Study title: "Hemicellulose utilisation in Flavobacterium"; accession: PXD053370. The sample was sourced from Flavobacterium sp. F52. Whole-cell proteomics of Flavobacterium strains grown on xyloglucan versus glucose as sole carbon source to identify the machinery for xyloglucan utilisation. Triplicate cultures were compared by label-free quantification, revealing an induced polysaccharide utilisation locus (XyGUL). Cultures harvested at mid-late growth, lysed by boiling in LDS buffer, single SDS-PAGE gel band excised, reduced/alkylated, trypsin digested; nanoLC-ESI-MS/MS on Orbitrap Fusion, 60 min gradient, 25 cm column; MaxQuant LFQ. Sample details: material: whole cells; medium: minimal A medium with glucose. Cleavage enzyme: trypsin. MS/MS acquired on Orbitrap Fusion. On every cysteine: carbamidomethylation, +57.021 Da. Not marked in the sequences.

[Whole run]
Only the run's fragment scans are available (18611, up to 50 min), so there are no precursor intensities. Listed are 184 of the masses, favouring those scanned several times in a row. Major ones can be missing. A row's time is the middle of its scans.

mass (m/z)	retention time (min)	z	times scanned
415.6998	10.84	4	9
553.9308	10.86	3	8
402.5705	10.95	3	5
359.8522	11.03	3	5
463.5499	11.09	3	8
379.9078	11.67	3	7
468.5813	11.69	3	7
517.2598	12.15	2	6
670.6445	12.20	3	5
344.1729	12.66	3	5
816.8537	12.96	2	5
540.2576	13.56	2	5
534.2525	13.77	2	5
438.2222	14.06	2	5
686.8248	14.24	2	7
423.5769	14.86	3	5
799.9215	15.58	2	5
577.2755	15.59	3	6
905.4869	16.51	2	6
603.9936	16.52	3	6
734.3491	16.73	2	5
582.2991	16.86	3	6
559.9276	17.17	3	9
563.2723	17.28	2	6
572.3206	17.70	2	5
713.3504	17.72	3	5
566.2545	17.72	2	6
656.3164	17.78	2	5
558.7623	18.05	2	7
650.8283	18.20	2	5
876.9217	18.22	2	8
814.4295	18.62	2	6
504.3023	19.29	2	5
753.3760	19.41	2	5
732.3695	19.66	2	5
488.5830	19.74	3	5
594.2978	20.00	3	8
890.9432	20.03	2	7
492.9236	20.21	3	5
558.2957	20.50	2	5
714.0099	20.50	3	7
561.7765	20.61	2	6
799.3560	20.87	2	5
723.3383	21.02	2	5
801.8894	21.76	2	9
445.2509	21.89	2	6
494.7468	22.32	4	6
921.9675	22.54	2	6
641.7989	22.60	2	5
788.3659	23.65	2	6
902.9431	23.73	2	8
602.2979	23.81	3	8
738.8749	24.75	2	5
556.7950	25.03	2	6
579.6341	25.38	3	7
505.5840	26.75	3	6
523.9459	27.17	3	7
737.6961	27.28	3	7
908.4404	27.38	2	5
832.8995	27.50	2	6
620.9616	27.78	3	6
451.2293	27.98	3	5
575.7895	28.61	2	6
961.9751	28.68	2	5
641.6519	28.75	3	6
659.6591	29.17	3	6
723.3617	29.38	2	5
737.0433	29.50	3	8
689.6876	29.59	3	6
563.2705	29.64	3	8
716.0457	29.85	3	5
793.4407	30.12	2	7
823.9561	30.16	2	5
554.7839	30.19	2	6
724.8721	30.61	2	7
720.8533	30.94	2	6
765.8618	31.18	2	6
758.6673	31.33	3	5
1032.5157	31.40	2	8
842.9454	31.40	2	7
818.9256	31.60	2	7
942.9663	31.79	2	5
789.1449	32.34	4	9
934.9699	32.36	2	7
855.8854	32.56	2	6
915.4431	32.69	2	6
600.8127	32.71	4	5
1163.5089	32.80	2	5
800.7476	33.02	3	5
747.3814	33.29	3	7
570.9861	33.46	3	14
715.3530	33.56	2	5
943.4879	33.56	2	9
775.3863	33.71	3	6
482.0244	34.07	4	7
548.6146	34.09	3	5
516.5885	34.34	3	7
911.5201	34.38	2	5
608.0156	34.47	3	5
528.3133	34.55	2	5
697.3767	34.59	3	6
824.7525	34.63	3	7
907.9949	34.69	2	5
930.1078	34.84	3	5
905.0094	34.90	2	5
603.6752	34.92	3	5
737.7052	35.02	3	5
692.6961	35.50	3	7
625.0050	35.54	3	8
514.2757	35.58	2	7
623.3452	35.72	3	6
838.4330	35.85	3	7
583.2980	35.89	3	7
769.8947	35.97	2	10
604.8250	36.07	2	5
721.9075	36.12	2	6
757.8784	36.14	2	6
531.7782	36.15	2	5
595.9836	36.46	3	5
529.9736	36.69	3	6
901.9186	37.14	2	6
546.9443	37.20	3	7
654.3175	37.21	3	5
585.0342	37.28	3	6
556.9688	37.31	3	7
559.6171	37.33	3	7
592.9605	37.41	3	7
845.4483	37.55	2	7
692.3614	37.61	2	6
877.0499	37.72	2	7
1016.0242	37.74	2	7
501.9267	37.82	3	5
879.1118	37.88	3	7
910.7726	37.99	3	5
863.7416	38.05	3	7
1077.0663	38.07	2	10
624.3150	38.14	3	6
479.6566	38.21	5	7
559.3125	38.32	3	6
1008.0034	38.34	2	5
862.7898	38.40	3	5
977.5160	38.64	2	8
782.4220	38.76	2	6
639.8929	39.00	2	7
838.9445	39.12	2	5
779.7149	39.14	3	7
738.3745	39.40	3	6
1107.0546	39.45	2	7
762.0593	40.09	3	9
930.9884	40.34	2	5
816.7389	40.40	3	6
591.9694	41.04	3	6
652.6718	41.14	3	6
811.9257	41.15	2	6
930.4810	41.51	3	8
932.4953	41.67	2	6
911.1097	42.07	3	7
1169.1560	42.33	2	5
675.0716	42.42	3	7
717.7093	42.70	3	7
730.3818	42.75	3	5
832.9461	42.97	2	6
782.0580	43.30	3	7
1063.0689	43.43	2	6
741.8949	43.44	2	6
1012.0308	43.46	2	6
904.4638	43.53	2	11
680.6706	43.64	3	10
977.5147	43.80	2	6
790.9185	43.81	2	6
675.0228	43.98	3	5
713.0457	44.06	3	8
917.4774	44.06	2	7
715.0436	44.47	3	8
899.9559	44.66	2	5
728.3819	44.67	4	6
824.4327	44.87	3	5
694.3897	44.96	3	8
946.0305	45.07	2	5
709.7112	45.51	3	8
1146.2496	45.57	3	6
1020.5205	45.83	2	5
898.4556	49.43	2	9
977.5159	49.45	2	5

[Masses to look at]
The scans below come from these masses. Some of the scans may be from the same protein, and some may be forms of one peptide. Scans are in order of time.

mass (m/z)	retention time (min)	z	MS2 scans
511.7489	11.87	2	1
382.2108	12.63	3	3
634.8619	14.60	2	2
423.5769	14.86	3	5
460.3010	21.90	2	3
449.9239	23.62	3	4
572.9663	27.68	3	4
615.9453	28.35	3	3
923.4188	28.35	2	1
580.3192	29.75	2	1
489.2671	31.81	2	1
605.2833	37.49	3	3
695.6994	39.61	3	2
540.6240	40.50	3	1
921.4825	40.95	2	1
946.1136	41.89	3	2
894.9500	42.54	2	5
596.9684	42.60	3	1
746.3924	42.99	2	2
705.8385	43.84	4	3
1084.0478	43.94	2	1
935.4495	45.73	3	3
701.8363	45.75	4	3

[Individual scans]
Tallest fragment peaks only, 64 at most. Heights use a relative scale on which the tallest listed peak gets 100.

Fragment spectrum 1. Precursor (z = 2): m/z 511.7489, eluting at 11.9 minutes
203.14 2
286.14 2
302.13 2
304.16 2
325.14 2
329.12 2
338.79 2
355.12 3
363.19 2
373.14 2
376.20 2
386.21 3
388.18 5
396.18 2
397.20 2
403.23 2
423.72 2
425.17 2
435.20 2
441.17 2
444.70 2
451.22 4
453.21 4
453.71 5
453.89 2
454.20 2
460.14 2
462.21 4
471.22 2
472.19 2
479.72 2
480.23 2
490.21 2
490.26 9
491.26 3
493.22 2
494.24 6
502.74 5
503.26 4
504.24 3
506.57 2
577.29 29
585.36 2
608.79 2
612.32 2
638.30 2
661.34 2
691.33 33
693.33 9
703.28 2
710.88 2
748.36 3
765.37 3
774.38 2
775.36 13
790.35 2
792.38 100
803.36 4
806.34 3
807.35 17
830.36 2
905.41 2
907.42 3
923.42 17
Sequence: VMTNSSVER
ID confidence: 99%
Also possible: none
Labelled peaks:
  304.16 y2
  386.21 y3-NH3
  388.18 y7-NH3^2
  403.23 y3
  453.21 y8-H2O^2
  462.21 y8^2
  490.26 y4
  502.74 precursor-H2O^2
  577.29 y5
  691.33 y6
  774.38 y7-H2O
  775.36 y7-NH3
  792.38 y7
  905.41 y8-H2O
  923.42 y8

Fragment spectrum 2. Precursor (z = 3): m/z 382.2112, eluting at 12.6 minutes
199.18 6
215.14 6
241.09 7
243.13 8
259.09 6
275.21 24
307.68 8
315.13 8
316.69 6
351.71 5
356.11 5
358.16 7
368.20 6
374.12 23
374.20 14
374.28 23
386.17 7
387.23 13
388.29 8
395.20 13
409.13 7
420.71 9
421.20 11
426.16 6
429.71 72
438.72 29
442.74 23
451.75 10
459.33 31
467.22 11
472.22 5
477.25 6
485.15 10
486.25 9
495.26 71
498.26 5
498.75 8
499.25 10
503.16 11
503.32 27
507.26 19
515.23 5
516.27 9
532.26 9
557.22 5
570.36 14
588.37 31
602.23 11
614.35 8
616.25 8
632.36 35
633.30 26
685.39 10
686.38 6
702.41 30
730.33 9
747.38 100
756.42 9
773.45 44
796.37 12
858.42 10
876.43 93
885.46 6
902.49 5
Sequence: IEEANEALKK
ID confidence: 99%
Also possible: none
Labelled peaks:
  215.14 a2
  243.13 b2
  275.21 y2
  315.13 internal EAN
  351.71 y6^2
  386.17 internal ANEA
  387.23 y7^2
  388.29 y3
  442.74 y8-H2O^2
  451.75 y8^2
  459.33 y4
  507.26 y9-H2O^2
  516.27 y9^2
  570.36 y5-H2O
  588.37 y5
  685.39 y6-NH3
  702.41 y6
  756.42 y7-NH3
  773.45 y7
  885.46 y8-NH3
  902.49 y8

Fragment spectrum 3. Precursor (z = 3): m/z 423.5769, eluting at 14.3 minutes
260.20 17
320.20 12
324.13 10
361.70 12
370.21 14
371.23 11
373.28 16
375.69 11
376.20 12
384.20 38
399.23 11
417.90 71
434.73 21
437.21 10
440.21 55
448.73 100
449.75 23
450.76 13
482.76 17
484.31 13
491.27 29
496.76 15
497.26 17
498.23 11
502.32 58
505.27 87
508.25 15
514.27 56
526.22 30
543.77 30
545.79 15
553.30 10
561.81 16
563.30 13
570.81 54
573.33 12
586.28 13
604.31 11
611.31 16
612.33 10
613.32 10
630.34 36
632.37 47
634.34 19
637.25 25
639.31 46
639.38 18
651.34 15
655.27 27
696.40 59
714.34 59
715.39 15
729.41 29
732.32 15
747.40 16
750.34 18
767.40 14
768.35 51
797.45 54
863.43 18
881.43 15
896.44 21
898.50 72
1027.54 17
Sequence: KLETTGHEILK
ID confidence: 99%
Also possible: none
Labelled peaks:
  260.20 y2
  320.20 y5^2
  324.13 internal GHE
  371.23 b3
  373.28 y3
  375.69 b7-NH3^2
  384.20 b7^2
  399.23 y7^2
  417.90 precursor-NH3^3
  440.21 b8-NH3^2
  448.73 b8^2
  449.75 y8^2
  484.31 y4-H2O
  496.76 b9-NH3^2
  497.26 b9-NH3^2 13C
  502.32 y4
  505.27 b9^2
  514.27 y9^2
  561.81 b10^2
  570.81 y10^2
  573.33 b5
  612.33 b6-H2O
  613.32 b6-NH3
  630.34 b6
  639.38 y5
  696.40 y6
  767.40 b7
  797.45 y7
  896.44 b8
  898.50 y8
  1027.54 y9

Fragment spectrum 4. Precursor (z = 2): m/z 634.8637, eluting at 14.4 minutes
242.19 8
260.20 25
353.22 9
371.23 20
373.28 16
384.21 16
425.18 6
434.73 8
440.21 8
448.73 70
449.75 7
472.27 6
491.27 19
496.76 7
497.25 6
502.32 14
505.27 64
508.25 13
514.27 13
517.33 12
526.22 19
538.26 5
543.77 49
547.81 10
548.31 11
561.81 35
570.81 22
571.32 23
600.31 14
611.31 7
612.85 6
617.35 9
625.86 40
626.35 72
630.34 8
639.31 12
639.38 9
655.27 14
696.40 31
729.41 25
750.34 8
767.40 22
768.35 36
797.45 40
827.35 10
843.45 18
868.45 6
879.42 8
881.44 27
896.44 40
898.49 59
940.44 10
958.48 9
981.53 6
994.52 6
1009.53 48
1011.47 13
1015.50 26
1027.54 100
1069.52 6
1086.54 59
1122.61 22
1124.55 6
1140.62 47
Same neutral mass as scan 3, at another charge and at about the same time. The peaks in common include scan 3's y5, y6, y7, y8, y8^2, y9, y9^2 and y10^2.
Sequence: KLETTGHEILK
ID confidence: 99%
Also possible: none
Labelled peaks:
  242.19 b2
  260.20 y2
  353.22 b3-H2O
  371.23 b3
  373.28 y3
  384.21 b7^2
  425.18 internal TGHE
  440.21 b8-NH3^2
  448.73 b8^2
  449.75 y8^2
  472.27 b4
  496.76 b9-NH3^2
  502.32 y4
  505.27 b9^2
  514.27 y9^2
  561.81 b10^2
  570.81 y10^2
  571.32 y10^2 13C
  625.86 precursor-H2O^2
  626.35 precursor-NH3^2
  630.34 b6
  639.38 y5
  696.40 y6
  767.40 b7
  797.45 y7
  868.45 a8
  879.42 b8-NH3
  896.44 b8
  898.49 y8
  981.53 a9
  1009.53 b9
  1027.54 y9
  1122.61 b10
  1140.62 y10

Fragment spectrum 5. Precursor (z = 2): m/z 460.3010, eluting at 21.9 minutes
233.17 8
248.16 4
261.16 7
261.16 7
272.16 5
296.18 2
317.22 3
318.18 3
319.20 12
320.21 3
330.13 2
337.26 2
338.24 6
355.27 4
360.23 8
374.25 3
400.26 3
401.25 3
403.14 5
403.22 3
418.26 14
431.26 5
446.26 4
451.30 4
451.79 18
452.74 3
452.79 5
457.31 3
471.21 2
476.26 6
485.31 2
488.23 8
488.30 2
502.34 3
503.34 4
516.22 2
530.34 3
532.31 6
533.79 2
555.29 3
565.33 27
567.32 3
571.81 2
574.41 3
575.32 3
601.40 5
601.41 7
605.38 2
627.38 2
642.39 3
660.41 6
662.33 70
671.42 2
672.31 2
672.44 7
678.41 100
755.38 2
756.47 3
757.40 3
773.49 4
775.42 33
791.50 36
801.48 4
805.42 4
Sequence: KILFVATK
ID confidence: 99%
Also possible: none
Labelled peaks:
  233.17 internal LF-CO
  248.16 y2
  261.16 internal LF
  272.16 internal VAT
  318.18 internal FVA
  319.20 y3
  337.26 b3-H2O
  338.24 b3-NH3
  355.27 b3
  360.23 internal LFV
  374.25 internal ILF
  400.26 y4-H2O
  418.26 y4
  431.26 internal LFVA
  451.30 precursor-H2O^2
  451.79 precursor-NH3^2
  485.31 b4-NH3
  502.34 b4
  565.33 y5
  601.41 b5
  660.41 y6-H2O
  672.44 b6
  678.41 y6
  756.47 b7-NH3
  773.49 b7
  791.50 y7

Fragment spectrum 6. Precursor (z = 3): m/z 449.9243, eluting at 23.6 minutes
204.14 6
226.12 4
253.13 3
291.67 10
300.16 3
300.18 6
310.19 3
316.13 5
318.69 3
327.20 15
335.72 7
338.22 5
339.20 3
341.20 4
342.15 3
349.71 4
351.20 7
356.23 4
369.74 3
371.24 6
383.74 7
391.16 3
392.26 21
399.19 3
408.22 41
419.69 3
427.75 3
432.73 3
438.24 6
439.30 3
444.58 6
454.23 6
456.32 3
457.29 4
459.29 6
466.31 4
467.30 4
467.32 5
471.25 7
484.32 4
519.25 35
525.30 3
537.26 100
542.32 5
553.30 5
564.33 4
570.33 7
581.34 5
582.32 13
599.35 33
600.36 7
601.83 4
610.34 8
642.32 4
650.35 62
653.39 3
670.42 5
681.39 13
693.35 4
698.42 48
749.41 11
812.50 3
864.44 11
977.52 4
Sequence: KNKIDVIEGFGK
ID confidence: 99%
Also possible: none
Labelled peaks:
  226.12 b2-NH3
  291.67 b5-NH3^2
  300.18 b5^2
  341.20 b6-NH3^2
  349.71 b6^2
  351.20 y3
  356.23 internal NKI
  371.24 b3
  391.16 internal EGFG
  408.22 y4
  432.73 y8^2
  466.31 b4-H2O
  467.30 b4-NH3
  471.25 internal NKID
  484.32 b4
  519.25 y5-H2O
  537.26 y5
  581.34 b5-H2O
  582.32 b5-NH3
  599.35 b5
  601.83 y11-NH3^2
  610.34 y11^2
  650.35 y6
  670.42 a6
  681.39 b6-NH3
  698.42 b6
  749.41 y7
  864.44 y8
  977.52 y9

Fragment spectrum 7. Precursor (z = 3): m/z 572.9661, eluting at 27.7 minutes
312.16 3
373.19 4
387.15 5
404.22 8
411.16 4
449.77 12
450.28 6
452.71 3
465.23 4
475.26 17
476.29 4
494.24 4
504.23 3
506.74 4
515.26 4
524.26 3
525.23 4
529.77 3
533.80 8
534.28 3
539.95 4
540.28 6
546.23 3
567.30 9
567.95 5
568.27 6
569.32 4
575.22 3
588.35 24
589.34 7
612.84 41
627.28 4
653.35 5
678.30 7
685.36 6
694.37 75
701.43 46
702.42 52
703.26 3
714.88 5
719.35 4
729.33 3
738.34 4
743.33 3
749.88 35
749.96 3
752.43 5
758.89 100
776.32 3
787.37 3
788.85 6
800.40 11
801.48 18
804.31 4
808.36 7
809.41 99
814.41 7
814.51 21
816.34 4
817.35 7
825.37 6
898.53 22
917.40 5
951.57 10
Sequence: VTEYSADHIIIATGAR
ID confidence: 99%
Also possible: none
Labelled peaks:
  312.16 b3-H2O
  404.22 y4
  475.26 y5
  476.29 y9^2
  533.80 y10^2
  539.95 y15^3
  540.28 y15^3 13C
  567.30 precursor-NH3^3
  569.32 y11^2
  588.35 y6
  612.84 y12^2
  685.36 y13-H2O^2
  694.37 y13^2
  701.43 y7
  749.88 y14-H2O^2
  758.89 y14^2
  809.41 y15^2
  814.51 y8
  951.57 y9

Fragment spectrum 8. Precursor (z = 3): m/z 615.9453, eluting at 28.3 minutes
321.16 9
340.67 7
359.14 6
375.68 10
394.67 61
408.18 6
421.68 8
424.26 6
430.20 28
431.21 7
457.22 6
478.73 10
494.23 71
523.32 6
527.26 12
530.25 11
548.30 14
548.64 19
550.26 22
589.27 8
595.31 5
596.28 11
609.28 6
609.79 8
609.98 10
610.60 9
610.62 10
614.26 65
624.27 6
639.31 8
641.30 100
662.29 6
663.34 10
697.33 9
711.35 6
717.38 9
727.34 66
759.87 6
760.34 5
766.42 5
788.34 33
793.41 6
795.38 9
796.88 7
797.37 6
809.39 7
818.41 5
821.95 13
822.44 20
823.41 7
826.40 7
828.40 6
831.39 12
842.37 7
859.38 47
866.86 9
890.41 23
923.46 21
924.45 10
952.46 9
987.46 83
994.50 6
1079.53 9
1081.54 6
Sequence: KWDPNM[Oxidation]APYIYM[Oxidation]ER
ID confidence: 99%
Also possible: none
Labelled peaks:
  321.16 b5^2
  359.14 internal PNM[Oxidation]
  394.67 b6^2
  421.68 b7-NH3^2
  430.20 b3
  494.23 y7^2
  527.26 b4
  550.26 y4-CH4SO
  614.26 y4
  641.30 b5
  663.34 y5-CH4SO
  727.34 y5
  788.34 b6
  795.38 b7-CH4SO
  859.38 b7
  890.41 y6
  923.46 y7-CH4SO
  987.46 y7
  994.50 y8-CH4SO

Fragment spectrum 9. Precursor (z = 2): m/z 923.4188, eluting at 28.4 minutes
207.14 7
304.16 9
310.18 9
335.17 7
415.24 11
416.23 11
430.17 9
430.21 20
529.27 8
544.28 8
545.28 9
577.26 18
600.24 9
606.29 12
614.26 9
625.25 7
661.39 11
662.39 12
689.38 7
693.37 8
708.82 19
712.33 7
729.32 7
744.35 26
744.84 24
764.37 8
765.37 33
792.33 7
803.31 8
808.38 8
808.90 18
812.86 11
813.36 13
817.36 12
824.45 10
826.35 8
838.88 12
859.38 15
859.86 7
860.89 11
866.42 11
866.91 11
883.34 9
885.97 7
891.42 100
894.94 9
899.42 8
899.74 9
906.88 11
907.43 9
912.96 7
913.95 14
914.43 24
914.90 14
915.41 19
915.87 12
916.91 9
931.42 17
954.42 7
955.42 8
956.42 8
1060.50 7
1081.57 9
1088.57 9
Same neutral mass as scan 8, at another charge and at about the same time. Recurring here: scan 8's b3, b7 and y4.
Sequence: KWDPNM[Oxidation]APYIYM[Oxidation]ER
ID confidence: 90%
Also possible: none
Labelled peaks:
  304.16 y2
  430.21 b3
  614.26 y4
  708.82 y11^2
  859.38 b7
  891.42 precursor-CH4SO^2
  914.90 precursor-NH3^2
  956.42 b8

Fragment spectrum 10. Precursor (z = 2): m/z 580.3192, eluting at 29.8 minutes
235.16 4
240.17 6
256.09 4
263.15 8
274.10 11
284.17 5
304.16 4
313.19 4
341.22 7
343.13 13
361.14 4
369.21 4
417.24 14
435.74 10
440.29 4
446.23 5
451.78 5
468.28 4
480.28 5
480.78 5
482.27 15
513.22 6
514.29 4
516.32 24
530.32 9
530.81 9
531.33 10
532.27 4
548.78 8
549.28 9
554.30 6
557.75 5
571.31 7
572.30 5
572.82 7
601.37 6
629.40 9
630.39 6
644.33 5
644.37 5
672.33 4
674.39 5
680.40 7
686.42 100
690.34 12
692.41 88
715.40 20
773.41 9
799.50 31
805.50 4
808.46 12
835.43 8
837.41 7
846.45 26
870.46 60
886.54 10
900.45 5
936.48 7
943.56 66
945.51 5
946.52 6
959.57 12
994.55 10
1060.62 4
Sequence: SEGSIGLVIER
ID confidence: 99%
Also possible: none
Labelled peaks:
  256.09 b3-H2O
  274.10 b3
  304.16 y2
  343.13 b4-H2O
  361.14 b4
  417.24 y3
  516.32 y4
  571.31 precursor-H2O^2
  629.40 y5
  644.33 b7
  686.42 y6
  799.50 y7
  886.54 y8
  943.56 y9

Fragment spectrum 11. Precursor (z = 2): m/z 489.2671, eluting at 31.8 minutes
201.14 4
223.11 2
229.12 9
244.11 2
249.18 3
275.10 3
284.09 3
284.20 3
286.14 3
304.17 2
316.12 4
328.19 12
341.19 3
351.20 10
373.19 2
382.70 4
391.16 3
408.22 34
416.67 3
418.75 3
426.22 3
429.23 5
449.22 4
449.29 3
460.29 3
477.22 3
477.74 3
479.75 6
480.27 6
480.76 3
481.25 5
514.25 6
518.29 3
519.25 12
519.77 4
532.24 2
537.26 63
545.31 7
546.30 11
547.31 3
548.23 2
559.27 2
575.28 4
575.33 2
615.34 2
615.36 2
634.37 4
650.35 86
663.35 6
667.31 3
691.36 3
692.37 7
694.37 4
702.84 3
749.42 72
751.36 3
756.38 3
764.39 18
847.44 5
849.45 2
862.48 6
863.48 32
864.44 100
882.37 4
Against scan 6, this peptide measures about 370.23 Da lighter. The peaks in common include scan 6's y3, y4, y5, y6, y7 and y8. Shifted by that mass: that scan's b5 to 229.12 (b2 here), b6 to 328.19 (b3 here).
Sequence: IDVIEGFGK
ID confidence: 99%
Also possible: none
Labelled peaks:
  229.12 b2
  328.19 b3
  351.20 y3
  391.16 internal EGFG
  408.22 y4
  480.76 precursor-NH3^2
  519.25 y5-H2O
  537.26 y5
  650.35 y6
  749.42 y7
  756.38 b7-H2O
  864.44 y8

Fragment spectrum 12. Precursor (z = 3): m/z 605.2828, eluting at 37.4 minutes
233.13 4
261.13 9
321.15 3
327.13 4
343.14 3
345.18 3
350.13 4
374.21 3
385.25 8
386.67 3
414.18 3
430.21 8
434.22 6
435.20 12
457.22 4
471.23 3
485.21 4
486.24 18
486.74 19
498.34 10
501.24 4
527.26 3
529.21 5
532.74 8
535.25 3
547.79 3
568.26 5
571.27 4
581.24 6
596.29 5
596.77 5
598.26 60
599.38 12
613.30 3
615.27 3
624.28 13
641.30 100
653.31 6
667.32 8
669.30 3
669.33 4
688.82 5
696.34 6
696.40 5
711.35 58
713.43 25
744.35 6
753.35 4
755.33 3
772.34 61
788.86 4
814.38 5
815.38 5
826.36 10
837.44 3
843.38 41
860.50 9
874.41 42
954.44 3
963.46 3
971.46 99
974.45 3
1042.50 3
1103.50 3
Compared with scan 8, the neutral mass is about 31.99 Da lighter. Recurring here: scan 8's b3, b4, b5 and b5^2.
Sequence: KWDPNMAPYIYMER
ID confidence: 99%
Also possible: none
Labelled peaks:
  261.13 internal PY
  321.15 b5^2
  327.13 internal DPN
  343.14 internal PNM
  374.21 internal PYI
  386.67 b6^2
  414.18 internal PNMA
  430.21 b3
  435.20 y3
  486.24 y7^2
  486.74 y7^2 13C
  527.26 b4
  581.24 y4-NH3
  598.26 y4
  613.30 a5
  624.28 b5-NH3
  641.30 b5
  711.35 y5
  744.35 a6
  772.34 b6
  815.38 a7
  826.36 b7-NH3
  843.38 b7
  874.41 y6
  954.44 y7-NH3
  971.46 y7
  1042.50 y8
  1103.50 b9

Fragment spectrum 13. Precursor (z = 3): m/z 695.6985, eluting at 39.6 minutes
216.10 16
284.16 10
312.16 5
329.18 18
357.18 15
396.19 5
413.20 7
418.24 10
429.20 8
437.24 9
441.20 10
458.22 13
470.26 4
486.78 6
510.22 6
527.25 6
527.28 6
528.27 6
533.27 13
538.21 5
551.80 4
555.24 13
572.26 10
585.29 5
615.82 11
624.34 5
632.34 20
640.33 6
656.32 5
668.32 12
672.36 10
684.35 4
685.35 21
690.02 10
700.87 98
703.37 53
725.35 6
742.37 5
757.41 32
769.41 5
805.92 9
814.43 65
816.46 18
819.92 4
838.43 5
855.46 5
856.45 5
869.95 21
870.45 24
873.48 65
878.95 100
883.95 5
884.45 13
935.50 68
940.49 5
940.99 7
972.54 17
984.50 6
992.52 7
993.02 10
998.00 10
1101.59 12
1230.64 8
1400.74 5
Sequence: TNIENIGLEEVGIAVDRDK
ID confidence: 99%
Also possible: none
Labelled peaks:
  216.10 b2
  312.16 b3-NH3
  329.18 b3
  357.18 internal NIE
  418.24 y3
  429.20 internal GLEE
  437.24 y8^2
  441.20 b4-NH3
  458.22 b4
  470.26 internal IENI
  486.78 y9^2
  533.27 y4
  555.24 b5-NH3
  572.26 b5
  615.82 y11^2
  632.34 y5
  668.32 b6-NH3
  672.36 y12^2
  685.35 b6
  690.02 precursor-NH3^3
  700.87 y13^2
  703.37 y6
  725.35 b7-NH3
  742.37 b7
  757.41 y14^2
  805.92 y15-NH3^2
  814.43 y15^2
  816.46 y7
  838.43 b8-NH3
  855.46 b8
  856.45 y8-NH3
  869.95 y16-H2O^2
  870.45 y16-NH3^2
  873.48 y8
  878.95 y16^2
  935.50 y17^2
  972.54 y9
  984.50 b9
  992.52 y18^2
  993.02 y18^2 13C
  1101.59 y10
  1230.64 y11
  1400.74 y13

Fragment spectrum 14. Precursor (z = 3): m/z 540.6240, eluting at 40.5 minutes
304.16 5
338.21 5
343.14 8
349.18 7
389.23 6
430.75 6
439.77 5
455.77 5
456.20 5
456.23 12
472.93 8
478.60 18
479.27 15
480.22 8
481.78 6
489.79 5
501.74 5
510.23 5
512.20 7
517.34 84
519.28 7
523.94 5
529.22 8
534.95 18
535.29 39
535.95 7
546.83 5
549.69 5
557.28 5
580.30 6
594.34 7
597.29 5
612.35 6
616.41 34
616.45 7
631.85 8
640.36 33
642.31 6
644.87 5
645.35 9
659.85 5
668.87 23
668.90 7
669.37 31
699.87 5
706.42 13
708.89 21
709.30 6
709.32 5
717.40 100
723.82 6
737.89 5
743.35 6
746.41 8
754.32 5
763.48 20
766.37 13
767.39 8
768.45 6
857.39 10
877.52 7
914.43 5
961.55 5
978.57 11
Sequence: WPGGMLTNFVTIRK
ID confidence: 90%
Also possible: none
Labelled peaks:
  343.14 internal PGGM
  430.75 y7-NH3^2
  456.23 internal PGGML
  478.60 y13^3
  489.79 y8^2
  517.34 y4
  529.22 b5
  534.95 precursor-NH3^3
  557.28 internal PGGMLT
  616.41 y5
  631.85 y11-NH3^2
  640.36 y11^2
  642.31 b6
  668.87 y12^2
  669.37 y12^2 13C
  708.89 y13-NH3^2
  717.40 y13^2
  743.35 b7
  763.48 y6
  857.39 b8
  877.52 y7
  961.55 y8-NH3
  978.57 y8

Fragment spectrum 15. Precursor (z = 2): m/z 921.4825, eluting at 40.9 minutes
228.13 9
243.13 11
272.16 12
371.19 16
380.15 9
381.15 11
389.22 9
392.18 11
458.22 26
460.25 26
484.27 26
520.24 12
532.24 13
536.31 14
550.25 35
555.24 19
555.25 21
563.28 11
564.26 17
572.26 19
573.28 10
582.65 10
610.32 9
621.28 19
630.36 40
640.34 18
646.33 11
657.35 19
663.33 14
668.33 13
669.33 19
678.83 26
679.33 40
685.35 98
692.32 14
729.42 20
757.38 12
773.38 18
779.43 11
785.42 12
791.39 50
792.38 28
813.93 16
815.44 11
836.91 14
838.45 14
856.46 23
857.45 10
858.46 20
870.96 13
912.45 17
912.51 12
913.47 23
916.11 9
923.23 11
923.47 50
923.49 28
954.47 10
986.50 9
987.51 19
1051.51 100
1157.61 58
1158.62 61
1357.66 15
Compared with scan 13, this peptide measures about 243.12 Da lighter. The peaks in common include that scan's b4, b5 and b6. Shifted by that mass: that scan's y5 to 389.22 (y3 here), y6 to 460.25 (y4 here), y8 to 630.36 (y6 here), y9 to 729.42 (y7 here), y10 to 858.46 (y8 here).
Sequence: TNIENIGLEEVGIAVDR
ID confidence: 99%
Also possible: none
Labelled peaks:
  389.22 y3
  458.22 b4
  460.25 y4
  555.24 b5-NH3
  572.26 b5
  630.36 y6
  657.35 a6
  668.33 b6-NH3
  685.35 b6
  729.42 y7
  813.93 y15^2
  858.46 y8
  870.96 y16^2
  987.51 y9
  1157.61 y11
  1158.62 y11 13C

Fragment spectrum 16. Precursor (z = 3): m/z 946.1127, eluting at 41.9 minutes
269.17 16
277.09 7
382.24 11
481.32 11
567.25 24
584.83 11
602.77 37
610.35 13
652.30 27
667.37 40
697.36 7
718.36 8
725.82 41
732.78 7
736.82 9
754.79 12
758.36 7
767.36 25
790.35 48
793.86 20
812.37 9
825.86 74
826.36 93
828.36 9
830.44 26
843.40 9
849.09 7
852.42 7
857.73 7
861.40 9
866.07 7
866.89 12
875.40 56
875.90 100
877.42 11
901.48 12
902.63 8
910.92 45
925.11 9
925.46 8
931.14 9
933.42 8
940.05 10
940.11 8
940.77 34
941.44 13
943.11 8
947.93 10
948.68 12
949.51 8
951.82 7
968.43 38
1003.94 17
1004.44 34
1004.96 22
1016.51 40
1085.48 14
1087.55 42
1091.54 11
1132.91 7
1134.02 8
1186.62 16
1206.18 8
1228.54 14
Sequence: SIHPHPTM[Oxidation]SEAVM[Oxidation]EAVADAYGEVIHL
ID confidence: 99%
Also possible: none
Labelled peaks:
  269.17 y2
  277.09 internal M[Oxidation]E
  382.24 y3
  481.32 y4
  567.25 b10^2
  602.77 b11^2
  610.35 y5
  652.30 b12^2
  667.37 y6
  725.82 b13^2
  758.36 y14-H2O^2
  767.36 y14^2
  790.35 b14^2
  825.86 b15^2
  826.36 b15^2 13C
  830.44 y7
  852.42 y16^2
  875.40 b16^2
  875.90 b16^2 13C
  901.48 y8
  910.92 b17^2
  940.11 precursor-H2O^3
  968.43 b18^2
  1003.94 b19^2
  1004.44 b9
  1016.51 y9
  1085.48 b20^2
  1087.55 y10
  1186.62 y11

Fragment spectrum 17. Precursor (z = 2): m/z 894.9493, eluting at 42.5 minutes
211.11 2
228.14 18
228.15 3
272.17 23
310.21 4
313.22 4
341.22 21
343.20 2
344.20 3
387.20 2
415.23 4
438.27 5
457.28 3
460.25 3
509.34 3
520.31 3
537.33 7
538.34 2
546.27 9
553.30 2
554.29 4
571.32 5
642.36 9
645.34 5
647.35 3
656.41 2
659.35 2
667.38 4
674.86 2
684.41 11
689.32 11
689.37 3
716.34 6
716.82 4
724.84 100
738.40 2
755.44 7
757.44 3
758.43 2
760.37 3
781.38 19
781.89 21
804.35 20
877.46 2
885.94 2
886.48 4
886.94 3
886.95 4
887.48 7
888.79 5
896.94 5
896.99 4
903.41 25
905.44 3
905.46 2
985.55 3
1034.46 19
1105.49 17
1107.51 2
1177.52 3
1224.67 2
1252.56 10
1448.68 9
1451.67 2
Sequence: LNIPVFAMVDTNSDPR
ID confidence: 99%
Also possible: none
Labelled peaks:
  228.14 b2
  272.17 y2
  310.21 internal IPV
  313.22 a3
  341.22 b3
  344.20 internal PVF
  387.20 y3
  415.23 internal PVFA
  438.27 b4
  457.28 internal IPVF
  509.34 a5
  520.31 b5-NH3
  537.33 b5
  546.27 internal PVFAM
  645.34 internal PVFAMV
  667.38 b6-NH3
  684.41 b6
  689.32 y6
  716.34 y13-NH3^2
  724.84 y13^2
  755.44 b7
  781.38 y14^2
  781.89 y14^2 13C
  804.35 y7
  885.94 precursor-H2O^2
  886.48 b8
  903.41 y8
  985.55 b9
  1034.46 y9
  1105.49 y10
  1252.56 y11
  1448.68 y13

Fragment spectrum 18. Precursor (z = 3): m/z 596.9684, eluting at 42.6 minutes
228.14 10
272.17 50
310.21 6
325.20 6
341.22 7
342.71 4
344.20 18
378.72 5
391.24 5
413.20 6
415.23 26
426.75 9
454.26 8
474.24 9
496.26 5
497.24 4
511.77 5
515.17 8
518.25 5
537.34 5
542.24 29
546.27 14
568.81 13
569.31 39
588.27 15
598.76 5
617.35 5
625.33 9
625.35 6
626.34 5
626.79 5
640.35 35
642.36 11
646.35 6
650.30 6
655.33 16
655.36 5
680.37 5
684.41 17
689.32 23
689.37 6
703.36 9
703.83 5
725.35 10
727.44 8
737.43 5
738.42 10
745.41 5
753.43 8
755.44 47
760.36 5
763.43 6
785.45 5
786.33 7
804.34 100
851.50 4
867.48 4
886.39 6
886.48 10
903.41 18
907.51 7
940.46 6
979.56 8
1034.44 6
Same neutral mass as scan 17, at another charge and at about the same time. Recurring here: that scan's b6, b7, b8, y2, y6, y7, y8 and y9.
Sequence: LNIPVFAMVDTNSDPR
ID confidence: 99%
Also possible: none
Labelled peaks:
  272.17 y2
  341.22 b3
  344.20 internal PVF
  415.23 internal PVFA
  474.24 y4
  537.34 b5
  546.27 internal PVFAM
  588.27 y5
  626.79 y11^2
  684.41 b6
  689.32 y6
  737.43 b7-H2O
  738.42 b7-NH3
  755.44 b7
  786.33 y7-H2O
  804.34 y7
  886.39 y8-NH3
  886.48 b8
  903.41 y8
  1034.44 y9

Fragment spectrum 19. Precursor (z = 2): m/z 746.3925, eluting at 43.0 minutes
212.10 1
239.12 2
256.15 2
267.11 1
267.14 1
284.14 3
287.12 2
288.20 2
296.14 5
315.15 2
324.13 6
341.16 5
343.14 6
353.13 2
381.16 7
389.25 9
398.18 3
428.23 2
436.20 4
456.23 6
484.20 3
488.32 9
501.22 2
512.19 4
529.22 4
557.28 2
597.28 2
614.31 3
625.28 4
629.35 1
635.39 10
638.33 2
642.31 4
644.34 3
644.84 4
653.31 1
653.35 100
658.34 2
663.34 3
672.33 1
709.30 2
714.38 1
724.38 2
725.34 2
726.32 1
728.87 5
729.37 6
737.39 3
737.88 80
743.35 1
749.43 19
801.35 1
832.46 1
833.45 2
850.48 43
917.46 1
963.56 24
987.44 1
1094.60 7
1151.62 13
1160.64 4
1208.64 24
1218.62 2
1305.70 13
Compared with scan 14, this peptide measures about 128.08 Da lighter. Recurring here: that scan's b5, b6 and b7. Shifted by that mass, divided by the ion's charge: scan 14's y7 to 749.43 (y6 here), y8 to 850.48 (y7 here), y13^2 to 653.35 (y12^2 here).
Sequence: WPGGMLTNFVTIR
ID confidence: 99%
Also possible: none
Labelled peaks:
  256.15 a2
  284.14 b2
  288.20 y2
  341.16 b3
  343.14 internal PGGM
  389.25 y3
  398.18 b4
  456.23 internal PGGML
  488.32 y4
  501.22 a5
  529.22 b5
  557.28 internal PGGMLT
  614.31 a6
  635.39 y5
  642.31 b6
  644.34 y12-H2O^2
  644.84 y12-NH3^2
  653.35 y12^2
  725.34 b7-H2O
  737.39 precursor-H2O^2
  737.88 precursor-NH3^2
  743.35 b7
  749.43 y6
  832.46 y7-H2O
  833.45 y7-NH3
  850.48 y7
  963.56 y8
  987.44 b9-NH3
  1094.60 y9
  1151.62 y10
  1208.64 y11
  1305.70 y12

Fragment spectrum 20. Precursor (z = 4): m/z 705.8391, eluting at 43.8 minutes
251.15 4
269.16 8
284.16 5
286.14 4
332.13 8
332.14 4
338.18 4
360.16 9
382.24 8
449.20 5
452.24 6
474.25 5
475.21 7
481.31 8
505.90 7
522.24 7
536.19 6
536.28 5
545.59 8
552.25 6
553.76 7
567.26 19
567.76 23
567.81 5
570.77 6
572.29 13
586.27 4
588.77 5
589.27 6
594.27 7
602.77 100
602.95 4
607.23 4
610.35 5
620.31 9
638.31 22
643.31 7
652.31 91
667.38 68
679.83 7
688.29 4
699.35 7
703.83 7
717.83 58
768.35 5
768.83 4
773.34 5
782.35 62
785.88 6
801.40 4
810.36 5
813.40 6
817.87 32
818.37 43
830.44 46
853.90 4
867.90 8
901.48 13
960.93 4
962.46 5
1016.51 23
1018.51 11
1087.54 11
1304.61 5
Compared with scan 16, the neutral mass is about 15.99 Da lighter. Recurring here: scan 16's y3, y4, y5, y6, y7, y8, y9 and y10. Shifted by that mass, divided by the ion's charge: that scan's b13^2 to 717.83, b14^2 to 782.35, b15^2 to 817.87.
Sequence: SIHPHPTM[Oxidation]SEAVMEAVADAYGEVIHL
ID confidence: 99%
Also possible: none
Labelled peaks:
  251.15 y2-H2O
  269.16 y2
  286.14 internal VAD
  332.13 internal MEA
  338.18 b3
  360.16 internal VME
  382.24 y3
  449.20 internal YGEV
  481.31 y4
  545.59 b15^3
  567.26 b10^2
  567.76 b10^2 13C
  572.29 b5
  602.77 b11^2
  610.35 y5
  643.31 b12-H2O^2
  652.31 b12^2
  667.38 y6
  717.83 b13^2
  773.34 b14-H2O^2
  782.35 b14^2
  817.87 b15^2
  818.37 b15^2 13C
  830.44 y7
  901.48 y8
  1016.51 y9
  1087.54 y10

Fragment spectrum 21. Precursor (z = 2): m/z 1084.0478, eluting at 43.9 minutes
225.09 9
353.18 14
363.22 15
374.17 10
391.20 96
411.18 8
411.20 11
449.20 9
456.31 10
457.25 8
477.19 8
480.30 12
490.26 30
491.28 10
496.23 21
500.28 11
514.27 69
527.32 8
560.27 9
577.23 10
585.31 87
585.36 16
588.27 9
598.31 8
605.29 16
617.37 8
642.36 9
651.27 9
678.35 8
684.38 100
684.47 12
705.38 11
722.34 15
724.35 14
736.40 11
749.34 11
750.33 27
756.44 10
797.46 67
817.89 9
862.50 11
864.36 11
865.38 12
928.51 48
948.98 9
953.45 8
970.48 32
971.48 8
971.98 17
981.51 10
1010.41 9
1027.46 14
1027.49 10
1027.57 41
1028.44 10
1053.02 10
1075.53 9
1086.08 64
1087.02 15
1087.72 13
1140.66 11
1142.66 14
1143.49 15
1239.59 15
Sequence: NLYVDSGDYIVMIVAGPNAR
ID confidence: 99%
Also possible: none
Labelled peaks:
  374.17 b3-NH3
  391.20 b3
  449.20 internal GDYI
  457.25 y4
  490.26 b4
  514.27 y5
  585.31 y6
  588.27 b5-NH3
  605.29 b5
  684.38 y7
  749.34 b7
  797.46 y8
  864.36 b8
  928.51 y9
  970.48 y18^2
  1010.41 b9-NH3
  1027.57 y10
  1075.53 precursor-NH3^2
  1140.66 y11
  1239.59 b11

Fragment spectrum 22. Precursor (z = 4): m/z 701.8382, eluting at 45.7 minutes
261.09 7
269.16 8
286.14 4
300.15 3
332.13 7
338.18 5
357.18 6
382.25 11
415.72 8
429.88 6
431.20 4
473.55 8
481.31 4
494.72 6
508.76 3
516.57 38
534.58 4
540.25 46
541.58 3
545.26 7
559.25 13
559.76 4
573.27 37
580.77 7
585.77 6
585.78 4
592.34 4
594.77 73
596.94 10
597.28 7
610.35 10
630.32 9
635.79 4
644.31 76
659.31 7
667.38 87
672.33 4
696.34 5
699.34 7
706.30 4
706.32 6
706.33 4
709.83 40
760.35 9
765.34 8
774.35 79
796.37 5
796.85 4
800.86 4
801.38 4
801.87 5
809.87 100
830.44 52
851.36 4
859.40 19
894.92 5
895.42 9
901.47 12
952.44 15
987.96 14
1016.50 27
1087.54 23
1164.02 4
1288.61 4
Relative to scan 20, this peptide measures about 16.00 Da lighter. Shared peaks include scan 20's y3, y4, y5, y6, y7, y8, y9 and y10. Moved by the same mass, divided by the ion's charge: scan 20's b10^2 to 559.25, b11^2 to 594.77, b12^2 to 644.31, b13^2 to 709.83, b14^2 to 774.35.
Sequence: SIHPHPTMSEAVMEAVADAYGEVIHL
ID confidence: 99%
Also possible: none
Labelled peaks:
  261.09 internal ME
  269.16 y2
  286.14 internal VAD
  300.15 internal EAV
  332.13 internal MEA
  338.18 b3
  357.18 internal AVAD
  382.25 y3
  415.72 y7^2
  431.20 internal EAVM
  473.55 b13^3
  481.31 y4
  516.57 b14^3
  540.25 b15^3
  559.25 b10^2
  573.27 b16^3
  585.77 b11-H2O^2
  592.34 y5-H2O
  594.77 b11^2
  596.94 b17^3
  610.35 y5
  644.31 b12^2
  667.38 y6
  709.83 b13^2
  765.34 b14-H2O^2
  774.35 b14^2
  800.86 b15-H2O^2
  809.87 b15^2
  830.44 y7
  859.40 b16^2
  894.92 b17^2
  895.42 b17^2 13C
  901.47 y8
  952.44 b18^2
  987.96 b19^2
  1016.50 y9
  1087.54 y10

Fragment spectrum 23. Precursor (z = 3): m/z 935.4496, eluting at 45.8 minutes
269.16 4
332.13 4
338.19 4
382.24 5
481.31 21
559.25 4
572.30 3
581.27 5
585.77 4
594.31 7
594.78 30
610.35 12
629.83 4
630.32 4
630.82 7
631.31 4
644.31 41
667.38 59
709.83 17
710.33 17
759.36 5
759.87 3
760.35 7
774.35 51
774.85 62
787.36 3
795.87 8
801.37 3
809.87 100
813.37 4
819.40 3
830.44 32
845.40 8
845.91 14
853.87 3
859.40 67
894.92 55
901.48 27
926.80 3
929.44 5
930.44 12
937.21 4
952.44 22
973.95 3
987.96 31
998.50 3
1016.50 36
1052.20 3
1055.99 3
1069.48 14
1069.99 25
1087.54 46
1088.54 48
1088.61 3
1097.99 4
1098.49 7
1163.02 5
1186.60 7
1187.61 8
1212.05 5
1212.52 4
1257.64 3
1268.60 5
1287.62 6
The same neutral mass as scan 22, at another charge and at about the same time. Shared peaks include scan 22's y3, y4, y5, y6, y7, y8, y9 and y10.
Sequence: SIHPHPTMSEAVMEAVADAYGEVIHL
ID confidence: 99%
Also possible: none
Labelled peaks:
  269.16 y2
  338.19 b3
  382.24 y3
  481.31 y4
  559.25 b10^2
  572.30 b5
  585.77 b11-H2O^2
  594.78 b11^2
  610.35 y5
  644.31 b12^2
  667.38 y6
  709.83 b13^2
  710.33 b13^2 13C
  759.36 y14^2
  774.35 b14^2
  774.85 b14^2 13C
  809.87 b15^2
  830.44 y7
  859.40 b16^2
  894.92 b17^2
  901.48 y8
  929.44 precursor-H2O^3
  952.44 b18^2
  987.96 b19^2
  998.50 y9-H2O
  1016.50 y9
  1069.48 b20^2
  1069.99 b20^2 13C
  1087.54 y10
  1088.54 y10 13C
  1097.99 b21^2
  1098.49 b21^2 13C
  1186.60 y11
  1187.61 y11 13C
  1212.05 b23^2
  1257.64 y12
  1268.60 b24^2
  1287.62 b12

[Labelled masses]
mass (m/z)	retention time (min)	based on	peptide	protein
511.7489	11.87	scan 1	VMTNSSVER	lpd
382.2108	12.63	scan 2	IEEANEALKK	rpsB
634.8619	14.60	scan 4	KLETTGHEILK	lpd
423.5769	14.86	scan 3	KLETTGHEILK	lpd
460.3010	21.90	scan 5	KILFVATK	rpsB
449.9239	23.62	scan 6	KNKIDVIEGFGK	lpd
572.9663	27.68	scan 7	VTEYSADHIIIATGAR	lpd
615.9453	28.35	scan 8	KWDPNM[Oxidation]APYIYM[Oxidation]ER	rpsB
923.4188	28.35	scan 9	KWDPNM[Oxidation]APYIYM[Oxidation]ER	rpsB
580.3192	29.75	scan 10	SEGSIGLVIER	nbaC
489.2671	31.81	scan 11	IDVIEGFGK	lpd
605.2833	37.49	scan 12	KWDPNMAPYIYMER	rpsB
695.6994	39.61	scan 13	TNIENIGLEEVGIAVDRDK	lpd
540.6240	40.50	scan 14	WPGGMLTNFVTIRK	rpsB
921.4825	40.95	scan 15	TNIENIGLEEVGIAVDR	lpd
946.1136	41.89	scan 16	SIHPHPTM[Oxidation]SEAVM[Oxidation]EAVADAYGEVIHL	lpd
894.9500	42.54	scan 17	LNIPVFAMVDTNSDPR	rpsB
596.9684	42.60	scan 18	LNIPVFAMVDTNSDPR	rpsB
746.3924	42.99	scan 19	WPGGMLTNFVTIR	rpsB
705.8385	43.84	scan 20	SIHPHPTM[Oxidation]SEAVMEAVADAYGEVIHL	lpd
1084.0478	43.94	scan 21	NLYVDSGDYIVMIVAGPNAR	nbaC
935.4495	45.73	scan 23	SIHPHPTMSEAVMEAVADAYGEVIHL	lpd
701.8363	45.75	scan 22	SIHPHPTMSEAVMEAVADAYGEVIHL	lpd

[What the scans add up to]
- Scans 1, 3, 4, 6, 7, 11, 13, 15, 16, 20, 22 and 23: 8 peptides of Dihydrolipoyl dehydrogenase (lpd, A0AAC9GJ50, Flavobacterium anhuiense). These scans cover residues 102-113, 129-144, 229-237, 271-289 and 426-462 of its 462 residues.
- Scans 2, 5, 8, 9, 12, 14, 17, 18 and 19: 6 peptides of Small ribosomal subunit protein uS2 (rpsB, A0A1G5AM34, Flavobacterium anhuiense). These scans cover residues 23-36, 51-60, 67-74, 97-110 and 180-195 of its 256 residues.
- Scans 10 and 21: 2 peptides of 3-hydroxyanthranilate 3,4-dioxygenase (nbaC, A0AAC9GHP7, Flavobacterium anhuiense). These scans cover residues 28-47 and 100-110 of its 179 residues.